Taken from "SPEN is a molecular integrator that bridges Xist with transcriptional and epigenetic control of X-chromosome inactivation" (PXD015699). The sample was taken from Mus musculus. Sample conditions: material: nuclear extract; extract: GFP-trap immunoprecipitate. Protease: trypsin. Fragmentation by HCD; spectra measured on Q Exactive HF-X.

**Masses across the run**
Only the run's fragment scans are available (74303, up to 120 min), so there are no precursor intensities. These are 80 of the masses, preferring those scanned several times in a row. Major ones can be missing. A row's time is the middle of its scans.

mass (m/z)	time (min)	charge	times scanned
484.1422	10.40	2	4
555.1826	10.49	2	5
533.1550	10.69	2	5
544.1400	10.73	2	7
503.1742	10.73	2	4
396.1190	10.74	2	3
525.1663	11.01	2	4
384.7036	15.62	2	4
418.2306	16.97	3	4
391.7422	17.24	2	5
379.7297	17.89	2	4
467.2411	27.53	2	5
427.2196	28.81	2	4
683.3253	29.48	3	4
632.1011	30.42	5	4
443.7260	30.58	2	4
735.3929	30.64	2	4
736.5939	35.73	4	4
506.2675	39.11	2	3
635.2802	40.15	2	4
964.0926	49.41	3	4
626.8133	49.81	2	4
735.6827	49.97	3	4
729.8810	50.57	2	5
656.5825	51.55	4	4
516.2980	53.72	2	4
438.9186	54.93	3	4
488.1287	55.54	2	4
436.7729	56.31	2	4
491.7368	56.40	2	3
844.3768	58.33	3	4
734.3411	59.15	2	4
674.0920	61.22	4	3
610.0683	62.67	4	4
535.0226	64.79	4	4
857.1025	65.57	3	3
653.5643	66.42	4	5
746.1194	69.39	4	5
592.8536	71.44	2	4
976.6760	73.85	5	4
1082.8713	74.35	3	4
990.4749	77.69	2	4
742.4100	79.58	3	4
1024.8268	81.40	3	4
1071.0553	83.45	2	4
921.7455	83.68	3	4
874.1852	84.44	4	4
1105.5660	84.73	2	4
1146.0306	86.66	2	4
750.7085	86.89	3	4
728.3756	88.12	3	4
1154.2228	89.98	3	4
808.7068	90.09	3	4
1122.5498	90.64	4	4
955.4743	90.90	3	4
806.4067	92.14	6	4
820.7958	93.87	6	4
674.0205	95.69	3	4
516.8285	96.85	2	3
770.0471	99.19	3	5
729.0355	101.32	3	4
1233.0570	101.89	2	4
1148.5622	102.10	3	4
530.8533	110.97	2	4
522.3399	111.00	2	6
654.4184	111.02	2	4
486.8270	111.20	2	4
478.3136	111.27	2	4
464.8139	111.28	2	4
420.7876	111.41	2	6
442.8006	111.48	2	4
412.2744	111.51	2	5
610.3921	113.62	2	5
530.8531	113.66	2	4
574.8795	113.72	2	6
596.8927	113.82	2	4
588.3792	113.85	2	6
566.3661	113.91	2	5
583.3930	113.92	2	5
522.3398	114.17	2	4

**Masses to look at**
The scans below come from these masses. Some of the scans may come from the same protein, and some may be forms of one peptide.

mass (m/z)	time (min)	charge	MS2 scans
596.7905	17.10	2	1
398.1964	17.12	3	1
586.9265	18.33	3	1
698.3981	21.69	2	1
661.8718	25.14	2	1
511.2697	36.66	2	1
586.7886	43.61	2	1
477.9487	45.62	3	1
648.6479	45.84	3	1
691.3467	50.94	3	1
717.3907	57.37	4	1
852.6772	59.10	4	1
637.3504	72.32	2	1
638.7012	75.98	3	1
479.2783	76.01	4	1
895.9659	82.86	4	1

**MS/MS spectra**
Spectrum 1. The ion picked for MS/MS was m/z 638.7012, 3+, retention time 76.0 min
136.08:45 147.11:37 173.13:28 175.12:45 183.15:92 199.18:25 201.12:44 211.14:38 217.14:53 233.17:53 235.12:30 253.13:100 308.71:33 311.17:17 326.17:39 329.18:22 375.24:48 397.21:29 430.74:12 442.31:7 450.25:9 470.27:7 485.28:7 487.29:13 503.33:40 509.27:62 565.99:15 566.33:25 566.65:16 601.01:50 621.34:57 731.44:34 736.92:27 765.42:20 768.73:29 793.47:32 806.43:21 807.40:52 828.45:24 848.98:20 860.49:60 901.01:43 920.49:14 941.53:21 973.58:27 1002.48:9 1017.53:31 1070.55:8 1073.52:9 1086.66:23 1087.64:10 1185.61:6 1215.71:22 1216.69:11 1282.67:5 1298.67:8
Explained peaks:
* 175.12 = y1 +R
* 375.24 = y3 +SL
* 503.33 = y4 +K
* 308.71 = y5++ +L
* 731.44 = y6 +D
* 860.49 = y7 +E
* 430.74 = y7++
* 973.58 = y8 +I
* 487.29 = y8++
* 1086.66 = y9 +L
* 1215.71 = y10 +E
* 736.92 = y12++ +EK
* 793.47 = y13++ +L
* 901.01 = y15++ +SQ
* 601.01 = y15+++
* 201.12 = b2 +IS
* 329.18 = b3 +Q
* 828.45 = b7
* 941.53 = b8 +L
* 848.98 = y14-NH3++
* 311.17 = b3-H2O
* 173.13 = a2
Proposed sequence: ISQLEKELIEDLKSLR (confidence 0.99)
Protein: MAX gene-associated protein (Mga, A2AWL7)
Looks chimeric with: LFPIDAPSALPH [z=2] - y2 253.13, y6 621.34, y8 807.40, y9 920.49, y10 1017.53

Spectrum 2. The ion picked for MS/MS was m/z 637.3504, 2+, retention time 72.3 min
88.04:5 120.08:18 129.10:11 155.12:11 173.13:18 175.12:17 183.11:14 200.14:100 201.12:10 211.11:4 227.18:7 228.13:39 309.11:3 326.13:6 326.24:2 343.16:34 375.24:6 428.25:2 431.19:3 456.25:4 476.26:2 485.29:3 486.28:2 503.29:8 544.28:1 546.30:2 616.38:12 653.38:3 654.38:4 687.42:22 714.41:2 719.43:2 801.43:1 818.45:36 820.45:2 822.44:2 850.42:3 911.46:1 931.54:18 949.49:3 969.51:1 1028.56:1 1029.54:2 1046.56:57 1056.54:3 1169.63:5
Explained peaks:
* 175.12 = y1 +R
* 375.24 = y3 +SI
* 503.29 = y4 +Q
* 616.38 = y5 +L
* 687.42 = y6 +A
* 818.45 = y7 +M
* 931.54 = y8 +I
* 1046.56 = y9 +D
* 228.13 = b2 +NI
* 343.16 = b3 +D
* 456.25 = b4 +I
* 485.29 = y4-H2O
* 801.43 = y7-NH3
* 1028.56 = y9-H2O
* 1029.54 = y9-NH3
* 211.11 = b2-NH3
* 326.13 = b3-NH3
* 200.14 = a2
* 428.25 = a4
* 173.13 = internal SI-CO
* 183.11 = internal SI-H2O
* 201.12 = internal SI
* 88.04 = immonium D
Proposed sequence: NIDIMALQSIR (confidence 0.99)
Protein: MAX gene-associated protein (Mga, A2AWL7)

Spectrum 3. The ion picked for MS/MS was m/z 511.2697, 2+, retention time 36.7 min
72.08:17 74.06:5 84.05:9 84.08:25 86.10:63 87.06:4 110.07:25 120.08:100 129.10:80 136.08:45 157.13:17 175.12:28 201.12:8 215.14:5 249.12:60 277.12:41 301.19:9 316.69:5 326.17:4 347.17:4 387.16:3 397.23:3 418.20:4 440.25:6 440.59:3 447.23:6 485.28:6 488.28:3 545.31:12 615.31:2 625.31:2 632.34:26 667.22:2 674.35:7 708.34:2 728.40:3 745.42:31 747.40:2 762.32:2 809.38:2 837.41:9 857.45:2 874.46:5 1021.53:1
Explained peaks:
* 488.28 = y4
* 545.31 = y5 +G
* 632.34 = y6 +S
* 745.42 = y7 +L
* 874.46 = y8 +E
* 277.12 = b2 +FE
* 129.10 = y1-H2O
* 615.31 = y6-NH3
* 728.40 = y7-NH3
* 249.12 = a2
* 1021.53 = p
* 201.12 = internal LS
* 387.16 = internal SGNQ
* 72.08 = immonium V
* 84.05 = immonium E-H2O
* 84.08 = immonium K-NH3
* 86.10 = immonium L/I
* 87.06 = immonium N
* 120.08 = immonium F
Proposed sequence: FELSGNQVK (confidence 0.90)
Protein: MAX gene-associated protein (Mga, A2AWL7)

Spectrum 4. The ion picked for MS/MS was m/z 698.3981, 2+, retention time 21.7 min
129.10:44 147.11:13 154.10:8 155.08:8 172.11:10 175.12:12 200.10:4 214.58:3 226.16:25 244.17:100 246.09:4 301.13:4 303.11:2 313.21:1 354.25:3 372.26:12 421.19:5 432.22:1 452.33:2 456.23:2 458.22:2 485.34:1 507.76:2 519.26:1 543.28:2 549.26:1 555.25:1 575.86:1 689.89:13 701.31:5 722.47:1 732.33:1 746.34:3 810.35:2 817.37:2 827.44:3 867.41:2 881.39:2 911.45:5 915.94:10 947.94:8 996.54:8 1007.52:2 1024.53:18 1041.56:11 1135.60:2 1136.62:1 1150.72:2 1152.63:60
Explained peaks:
* 147.11 = y1 +K
* 244.17 = y2 +P
* 372.26 = y3 +K
* 485.34 = y4 +I
* 575.86 = y10++
* 246.09 = b2 +MN
* 303.11 = b3 +G
* 701.31 = b6 +QNR
* 911.45 = b8 +PL
* 456.23 = b8++
* 1024.53 = b9 +I
* 1152.63 = b10 +K
* 129.10 = y1-H2O
* 226.16 = y2-H2O
* 354.25 = y3-H2O
* 1135.60 = b10-NH3
* 996.54 = a9
* 689.89 = p-NH3++
* 452.33 = internal PLIK
Proposed sequence: MNGQNRPLIKPK (confidence 0.99)
Protein: Endothelial transcription factor GATA-2 (Gata2, O09100) (or a close relative)

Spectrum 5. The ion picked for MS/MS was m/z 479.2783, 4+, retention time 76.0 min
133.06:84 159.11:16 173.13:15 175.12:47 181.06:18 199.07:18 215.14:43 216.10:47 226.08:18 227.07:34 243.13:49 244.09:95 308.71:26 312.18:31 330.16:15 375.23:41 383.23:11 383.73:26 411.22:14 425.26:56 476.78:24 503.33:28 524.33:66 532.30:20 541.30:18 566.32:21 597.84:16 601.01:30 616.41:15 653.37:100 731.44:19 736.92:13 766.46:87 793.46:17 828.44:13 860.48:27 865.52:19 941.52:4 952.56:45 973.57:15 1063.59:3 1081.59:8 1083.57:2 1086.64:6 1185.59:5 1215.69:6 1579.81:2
Same neutral mass as scan 1, at another charge and at about the same time. Shared peaks include that scan's y6, y7, y8, y9, y10, y12++, y13++ and y15+++.
Explained peaks:
* 175.12 = y1 +R
* 375.23 = y3 +SL
* 503.33 = y4 +K
* 616.41 = y5 +L
* 308.71 = y5++
* 731.44 = y6 +D
* 860.48 = y7 +E
* 973.57 = y8 +I
* 1086.64 = y9 +L
* 1215.69 = y10 +E
* 736.92 = y12++ +EK
* 793.46 = y13++ +L
* 601.01 = y15+++ +SQ
* 828.44 = b7
* 941.52 = b8 +L
* 173.13 = a2
Proposed sequence: ISQLEKELIEDLKSLR (confidence 0.99)
Protein: MAX gene-associated protein (Mga, A2AWL7)
Looks chimeric with: DQLESVLEVLHR [z=3] - b2 244.09, y2 312.18, y3 425.26, y4 524.33, y5 653.37, y6 766.46, y7 865.52, y8 952.56

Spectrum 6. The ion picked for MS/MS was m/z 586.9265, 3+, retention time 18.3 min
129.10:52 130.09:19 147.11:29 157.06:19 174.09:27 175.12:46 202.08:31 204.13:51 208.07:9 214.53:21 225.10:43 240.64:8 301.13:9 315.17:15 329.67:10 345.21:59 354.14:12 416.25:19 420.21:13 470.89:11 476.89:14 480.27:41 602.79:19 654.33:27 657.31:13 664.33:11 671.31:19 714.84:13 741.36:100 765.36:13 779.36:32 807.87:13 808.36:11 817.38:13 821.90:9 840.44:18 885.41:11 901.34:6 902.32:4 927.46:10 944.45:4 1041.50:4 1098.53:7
Explained peaks:
* 175.12 = y1 +R
* 480.27 = y4 +PAH
* 240.64 = y4++
* 654.33 = y6 +SS
* 741.36 = y7 +S
* 840.44 = y8 +V
* 927.46 = y9 +S
* 1041.50 = y10 +N
* 1098.53 = y11 +G
* 779.36 = y15++
* 202.08 = b2 +NS
* 901.34 = b9-H2O
* 902.32 = b9-NH3
* 174.09 = a2
Proposed sequence: NSSDQEGNSVSSSPAHR (confidence 0.99)
Protein: MAX gene-associated protein (Mga, A2AWL7)

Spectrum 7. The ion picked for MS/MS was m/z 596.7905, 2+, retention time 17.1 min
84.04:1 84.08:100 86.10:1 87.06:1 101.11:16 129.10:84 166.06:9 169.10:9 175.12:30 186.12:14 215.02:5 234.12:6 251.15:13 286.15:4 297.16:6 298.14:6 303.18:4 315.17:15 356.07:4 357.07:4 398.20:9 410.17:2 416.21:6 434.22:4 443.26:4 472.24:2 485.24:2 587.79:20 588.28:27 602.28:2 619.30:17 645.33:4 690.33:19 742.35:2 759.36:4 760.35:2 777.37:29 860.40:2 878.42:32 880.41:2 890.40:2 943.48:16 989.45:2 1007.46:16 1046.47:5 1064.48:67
Explained peaks:
* 175.12 = y1 +R
* 303.18 = y2 +Q
* 434.22 = y3 +M
* 619.30 = y5 +AN
* 690.33 = y6 +A
* 777.37 = y7 +S
* 878.42 = y8 +T
* 1007.46 = y9 +E
* 1064.48 = y10 +G
* 186.12 = b2 +KG
* 315.17 = b3 +E
* 416.21 = b4 +T
* 759.36 = b8
* 890.40 = b9 +M
* 286.15 = y2-NH3
* 860.40 = y8-H2O
* 989.45 = y9-H2O
* 1046.47 = y10-H2O
* 169.10 = b2-NH3
* 297.16 = b3-H2O
* 298.14 = b3-NH3
* 398.20 = b4-H2O
* 485.24 = b5-H2O
* 101.11 = a1
* 587.79 = p-H2O++
* 588.28 = p-NH3++
* 84.04 = immonium E-H2O
* 84.08 = immonium K-NH3
* 87.06 = immonium N
Proposed sequence: KGETSAANMQR (confidence 0.99)
Protein: DNA ligase (Lig1, Q3U4X8)

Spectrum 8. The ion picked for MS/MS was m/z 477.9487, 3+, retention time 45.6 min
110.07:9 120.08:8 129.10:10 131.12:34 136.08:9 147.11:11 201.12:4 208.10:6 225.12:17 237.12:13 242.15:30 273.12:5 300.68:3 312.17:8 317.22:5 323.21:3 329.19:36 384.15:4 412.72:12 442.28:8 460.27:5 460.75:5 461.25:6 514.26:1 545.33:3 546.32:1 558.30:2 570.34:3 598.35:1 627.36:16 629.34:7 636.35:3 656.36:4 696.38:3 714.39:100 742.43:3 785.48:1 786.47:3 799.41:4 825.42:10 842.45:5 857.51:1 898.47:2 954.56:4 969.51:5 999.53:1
Explained peaks:
* 147.11 = y1 +K
* 317.22 = y3 +GL
* 545.33 = y5 +EV
* 786.47 = y7 +LQ
* 857.51 = y8 +A
* 954.56 = y9 +P
* 546.32 = y10++ +H
* 129.10 = y1-H2O
* 656.36 = y6-NH3
* 323.21 = b3-H2O
* 460.27 = b4-H2O
* 461.25 = b4-NH3
* 558.30 = b5-NH3
* 629.34 = b6-NH3
* 742.43 = b7-NH3
* 999.53 = b9-NH3
* 110.07 = immonium H
Proposed sequence: QVIHPALQEVGLK (confidence 0.98)
Protein: MAX gene-associated protein (Mga, A2AWL7)

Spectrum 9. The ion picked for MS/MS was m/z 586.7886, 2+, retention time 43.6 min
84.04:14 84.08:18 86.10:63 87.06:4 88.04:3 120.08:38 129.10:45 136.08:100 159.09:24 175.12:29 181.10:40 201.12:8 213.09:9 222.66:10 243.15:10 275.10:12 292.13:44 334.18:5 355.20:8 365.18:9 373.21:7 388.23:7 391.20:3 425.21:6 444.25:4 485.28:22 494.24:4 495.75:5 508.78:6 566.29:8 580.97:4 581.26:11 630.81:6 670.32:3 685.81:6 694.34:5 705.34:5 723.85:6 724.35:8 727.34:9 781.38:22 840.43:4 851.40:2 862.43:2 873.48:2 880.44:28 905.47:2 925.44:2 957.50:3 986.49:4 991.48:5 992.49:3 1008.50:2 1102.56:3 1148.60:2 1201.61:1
Explained peaks:
* 365.18 = y3 +SMK
* 581.26 = y5 +SE
* 694.34 = y6 +L
* 781.38 = y7 +S
* 880.44 = y8 +V
* 1008.50 = y9 +Q
* 292.13 = b2 +YQ
* 391.20 = b3 +V
* 129.10 = y1-H2O
* 862.43 = y8-H2O
* 991.48 = y9-NH3
* 495.75 = y9-H2O++
* 275.10 = b2-NH3
* 201.12 = internal SL
* 84.04 = immonium E-H2O
* 84.08 = immonium K-NH3
* 86.10 = immonium L/I
* 136.08 = immonium Y
Proposed sequence: YQVSLSESMK with an M+1 precursor (confidence 0.99)
Protein: Endothelial transcription factor GATA-2 (Gata2, O09100)

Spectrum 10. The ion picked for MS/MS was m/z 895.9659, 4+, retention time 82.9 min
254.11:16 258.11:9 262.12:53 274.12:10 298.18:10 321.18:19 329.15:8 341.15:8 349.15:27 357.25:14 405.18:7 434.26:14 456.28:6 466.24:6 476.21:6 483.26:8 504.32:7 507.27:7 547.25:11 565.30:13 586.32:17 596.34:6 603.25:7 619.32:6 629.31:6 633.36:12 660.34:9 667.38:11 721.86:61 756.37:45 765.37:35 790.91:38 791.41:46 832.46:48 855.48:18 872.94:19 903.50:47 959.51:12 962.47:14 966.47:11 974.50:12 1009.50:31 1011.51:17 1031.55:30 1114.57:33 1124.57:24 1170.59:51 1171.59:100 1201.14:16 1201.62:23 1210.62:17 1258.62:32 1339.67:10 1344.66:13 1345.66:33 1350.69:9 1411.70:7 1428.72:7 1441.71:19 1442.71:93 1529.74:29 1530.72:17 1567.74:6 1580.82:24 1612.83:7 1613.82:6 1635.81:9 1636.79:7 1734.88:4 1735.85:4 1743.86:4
Explained peaks:
* 357.25 = y3 +IPK
* 504.32 = y4 +F
* 633.36 = y5 +E
* 832.46 = y7 +AQ
* 903.50 = y8 +A
* 1031.55 = y9 +Q
* 1350.69 = y12 +STM
* 1635.81 = y15 +ADV
* 1734.88 = y16 +V
* 1344.66 = y25++
* 1170.59 = y33+++
* 667.38 = b7
* 855.48 = b17++
* 1339.67 = b26++
* 1612.83 = b31++
* 507.27 = y9-H2O++
* 1201.14 = b24-H2O++
* 1201.62 = b24-NH3++
* 329.15 = internal AQE
* 405.18 = internal QEF
* 476.21 = internal AQEF
* 619.32 = internal PHVADV
Proposed sequence: ALGPTQVLLANKDSGFPHVADVSTMQAAQEFIPK (confidence 0.90)
Protein: MAX gene-associated protein (Mga, A2AWL7)

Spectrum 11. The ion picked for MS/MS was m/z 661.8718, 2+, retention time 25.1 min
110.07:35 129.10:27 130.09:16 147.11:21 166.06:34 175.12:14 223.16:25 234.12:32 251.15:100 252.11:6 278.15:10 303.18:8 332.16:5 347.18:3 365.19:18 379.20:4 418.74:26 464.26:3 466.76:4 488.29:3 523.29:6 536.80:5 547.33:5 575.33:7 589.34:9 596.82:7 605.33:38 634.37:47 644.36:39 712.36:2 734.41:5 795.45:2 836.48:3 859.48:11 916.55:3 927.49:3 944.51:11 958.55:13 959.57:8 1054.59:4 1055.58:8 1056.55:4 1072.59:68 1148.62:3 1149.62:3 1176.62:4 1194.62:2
Explained peaks:
* 147.11 = y1 +K
* 278.15 = y2 +M
* 379.20 = y3 +T
* 589.34 = y5 +PL
* 859.48 = y7 +NR
* 958.55 = y8 +V
* 1072.59 = y9 +N
* 536.80 = y9++
* 605.33 = y10++ +H
* 251.15 = b2 +LH
* 365.19 = b3 +N
* 464.26 = b4 +V
* 734.41 = b6 +NR
* 523.29 = b9++ +PLT
* 1176.62 = b10 +M
* 129.10 = y1-H2O
* 130.09 = y1-NH3
* 1054.59 = y9-H2O
* 1055.58 = y9-NH3
* 596.82 = y10-NH3++
* 347.18 = b3-H2O
* 223.16 = a2
* 252.11 = internal HN
* 110.07 = immonium H
Proposed sequence: LHNVNRPLTMK (confidence 0.99)
Protein: Endothelial transcription factor GATA-2 (Gata2, O09100)

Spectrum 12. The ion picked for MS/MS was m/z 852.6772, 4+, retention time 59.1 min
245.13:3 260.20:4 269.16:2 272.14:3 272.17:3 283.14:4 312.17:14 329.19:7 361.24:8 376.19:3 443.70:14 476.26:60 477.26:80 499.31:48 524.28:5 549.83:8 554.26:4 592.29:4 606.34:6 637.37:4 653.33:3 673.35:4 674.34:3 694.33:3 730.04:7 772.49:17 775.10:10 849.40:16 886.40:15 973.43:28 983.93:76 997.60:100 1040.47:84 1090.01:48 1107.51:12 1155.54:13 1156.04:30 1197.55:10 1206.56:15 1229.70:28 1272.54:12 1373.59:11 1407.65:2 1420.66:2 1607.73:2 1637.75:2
Explained peaks:
* 260.20 = y2 +LK
* 361.24 = y3 +T
* 772.49 = y7
* 997.60 = y9 +PQ
* 499.31 = y9++
* 549.83 = y10++ +T
* 1229.70 = y11 +M
* 272.14 = b2 +RD
* 886.40 = b8
* 443.70 = b8++
* 973.43 = b9 +S
* 1272.54 = b12 +PSD
* 1373.59 = b13 +T
* 983.93 = b19++
* 1040.47 = b20++ +L
* 1090.01 = b21++ +V
* 606.34 = y11-H2O++
* 1197.55 = b23-NH3++
* 283.14 = internal PQG
* 524.28 = internal PQGQL
* 637.37 = internal PQGQLL
Proposed sequence: RDQATENASPSDTPHSSANLVMTPQGQLLTLK (confidence 0.90)
Protein: MAX gene-associated protein (Mga, A2AWL7)

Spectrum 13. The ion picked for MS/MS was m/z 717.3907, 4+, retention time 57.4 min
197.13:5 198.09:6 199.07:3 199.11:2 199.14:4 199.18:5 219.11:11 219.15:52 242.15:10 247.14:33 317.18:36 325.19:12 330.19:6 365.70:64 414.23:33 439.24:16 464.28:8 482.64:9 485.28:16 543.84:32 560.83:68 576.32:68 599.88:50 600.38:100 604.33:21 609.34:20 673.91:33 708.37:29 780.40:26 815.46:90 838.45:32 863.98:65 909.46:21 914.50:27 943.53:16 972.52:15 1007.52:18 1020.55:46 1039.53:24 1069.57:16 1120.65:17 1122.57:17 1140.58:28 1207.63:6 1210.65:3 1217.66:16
Explained peaks:
* 1120.65 = y11
* 560.83 = y11++
* 815.46 = y16++
* 863.98 = y17++ +P
* 576.32 = y17+++
* 914.50 = y18++ +T
* 1020.55 = y20++ +PD
* 439.24 = b5
* 317.18 = b7++ +PP
* 365.70 = b8++ +P
* 414.23 = b9++ +P
* 1039.53 = b11 +PD
* 1140.58 = b12 +T
* 1007.52 = b21++
* 1217.66 = y12-H2O
* 609.34 = y12-H2O++
* 1122.57 = b12-H2O
* 199.11 = internal TP
Proposed sequence: GPAGRPPPPPDTPPLSPDGPLRIPASGPR (confidence 0.90)
Protein: Krueppel-like factor 2 (Klf2, Q60843)

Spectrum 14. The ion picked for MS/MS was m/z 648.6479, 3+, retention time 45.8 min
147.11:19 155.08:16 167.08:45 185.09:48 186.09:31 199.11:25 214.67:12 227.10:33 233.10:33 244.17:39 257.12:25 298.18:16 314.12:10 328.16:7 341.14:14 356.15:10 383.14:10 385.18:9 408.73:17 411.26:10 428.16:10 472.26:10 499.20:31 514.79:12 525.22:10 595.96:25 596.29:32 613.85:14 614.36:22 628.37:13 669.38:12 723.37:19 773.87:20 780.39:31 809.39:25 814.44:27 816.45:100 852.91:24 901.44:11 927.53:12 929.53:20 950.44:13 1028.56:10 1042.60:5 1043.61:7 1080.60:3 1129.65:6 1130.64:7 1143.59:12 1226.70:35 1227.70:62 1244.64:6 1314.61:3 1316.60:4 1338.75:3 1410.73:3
Explained peaks:
* 147.11 = y1 +K
* 244.17 = y2 +P
* 472.26 = y4 +PM
* 628.37 = y5 +R
* 814.44 = y6 +W
* 927.53 = y7 +L
* 1028.56 = y8 +T
* 514.79 = y8++
* 1143.59 = y9 +D
* 1244.64 = y10 +T
* 723.37 = y12++ +SN
* 780.39 = y13++ +N
* 595.96 = y15+++ +PE
* 385.18 = b4
* 1316.60 = b12
* 341.14 = internal PEN
* 596.29 = y15+++ isotope
Proposed sequence: TGPENSNTDTLWRPMPK (confidence 0.99)
Protein: MAX gene-associated protein (Mga, A2AWL7)
Looks chimeric with: EMANAAQPSLLPEESVKK [z=3] - y7 816.45, y8 929.53, y10 1129.65, y11 1226.70

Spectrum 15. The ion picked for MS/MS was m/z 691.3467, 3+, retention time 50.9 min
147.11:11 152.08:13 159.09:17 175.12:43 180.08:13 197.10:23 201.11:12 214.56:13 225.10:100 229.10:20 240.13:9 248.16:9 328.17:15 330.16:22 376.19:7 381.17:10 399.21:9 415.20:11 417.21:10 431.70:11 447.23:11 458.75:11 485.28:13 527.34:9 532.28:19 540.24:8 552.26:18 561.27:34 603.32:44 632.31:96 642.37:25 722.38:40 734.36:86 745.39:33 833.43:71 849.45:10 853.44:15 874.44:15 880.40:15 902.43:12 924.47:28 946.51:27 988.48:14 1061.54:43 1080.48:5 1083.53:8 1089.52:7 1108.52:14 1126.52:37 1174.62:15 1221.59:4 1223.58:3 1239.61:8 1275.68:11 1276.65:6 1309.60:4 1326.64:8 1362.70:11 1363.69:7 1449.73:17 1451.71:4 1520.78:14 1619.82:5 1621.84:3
Explained peaks:
* 175.12 = y1 +R
* 532.28 = y4 +NKD
* 603.32 = y5 +A
* 734.36 = y6 +M
* 833.43 = y7 +V
* 417.21 = y7++
* 946.51 = y8 +I
* 1061.54 = y9 +D
* 1174.62 = y10 +L
* 1275.68 = y11 +T
* 1362.70 = y12 +S
* 1449.73 = y13 +S
* 1520.78 = y14 +A
* 924.47 = y17++ +PMV
* 225.10 = b2 +HS
* 552.26 = b5 +PMV
* 1126.52 = b11
* 1239.61 = b12 +I
* 880.40 = b9-H2O
* 1108.52 = b11-H2O
* 1221.59 = b12-H2O
* 1451.71 = b14-H2O
* 197.10 = a2
* 201.11 = internal PM-CO
* 229.10 = internal PM
* 328.17 = internal PMV
* 330.16 = internal TLD
* 399.21 = internal PMVA
Proposed sequence: HSPMVASSTLDIVMANKDR (confidence 0.99)
Protein: Ribonucleoside-diphosphate reductase large subunit (Rrm1, P07742)

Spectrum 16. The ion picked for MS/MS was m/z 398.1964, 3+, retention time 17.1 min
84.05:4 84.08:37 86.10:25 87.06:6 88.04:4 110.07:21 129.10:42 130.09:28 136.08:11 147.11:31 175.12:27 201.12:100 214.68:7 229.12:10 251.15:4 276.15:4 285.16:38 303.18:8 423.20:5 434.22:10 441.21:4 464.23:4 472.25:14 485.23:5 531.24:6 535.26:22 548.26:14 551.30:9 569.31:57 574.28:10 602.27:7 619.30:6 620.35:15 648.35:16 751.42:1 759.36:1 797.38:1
The same neutral mass as scan 7, at another charge and at about the same time. Recurring here: that scan's b8, y1, y2, y3 and y5.
Explained peaks:
* 175.12 = y1 +R
* 303.18 = y2 +Q
* 434.22 = y3 +M
* 548.26 = y4 +N
* 619.30 = y5 +A
* 759.36 = b8
* 531.24 = y4-NH3
* 602.27 = y5-NH3
* 485.23 = b5-H2O
* 84.05 = immonium E-H2O
* 84.08 = immonium K-NH3
* 87.06 = immonium N
Proposed sequence: KGETSAANMQR (confidence 0.99)
Protein: DNA ligase (Lig1, Q3U4X8)

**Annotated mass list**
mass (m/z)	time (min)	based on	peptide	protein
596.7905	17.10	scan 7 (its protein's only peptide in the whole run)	KGETSAANMQR	Lig1 (rests on one peptide)
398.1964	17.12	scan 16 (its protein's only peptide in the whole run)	KGETSAANMQR	Lig1 (rests on one peptide)
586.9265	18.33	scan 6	NSSDQEGNSVSSSPAHR	Mga
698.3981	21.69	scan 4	MNGQNRPLIKPK	Gata2 (or a close relative)
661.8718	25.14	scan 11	LHNVNRPLTMK	Gata2
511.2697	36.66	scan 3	FELSGNQVK	Mga
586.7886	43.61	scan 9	YQVSLSESMK with an M+1 precursor	Gata2
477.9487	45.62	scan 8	QVIHPALQEVGLK	Mga
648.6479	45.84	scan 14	TGPENSNTDTLWRPMPK	Mga
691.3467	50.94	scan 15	HSPMVASSTLDIVMANKDR	Rrm1
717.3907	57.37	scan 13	GPAGRPPPPPDTPPLSPDGPLRIPASGPR	Klf2
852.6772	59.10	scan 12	RDQATENASPSDTPHSSANLVMTPQGQLLTLK	Mga
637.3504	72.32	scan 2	NIDIMALQSIR	Mga
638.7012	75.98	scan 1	ISQLEKELIEDLKSLR	Mga
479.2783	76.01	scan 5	ISQLEKELIEDLKSLR	Mga
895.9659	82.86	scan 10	ALGPTQVLLANKDSGFPHVADVSTMQAAQEFIPK	Mga

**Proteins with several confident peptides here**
- Scans 1, 2, 3, 5, 6, 8, 10, 12 and 14: 8 peptides of MAX gene-associated protein (Mga, A2AWL7). These scans cover residues 275-291, 700-715, 718-730, 2039-2049, 2085-2093, 2516-2547, 2652-2685 and 2910-2926 of its 3003 residues.
- Scans 4, 9 and 11: 3 peptides of Endothelial transcription factor GATA-2 (Gata2, O09100). These scans cover residues 213-222, 325-336 and 379-389 of its 480 residues. 1 of the peptides could also come from a close relative.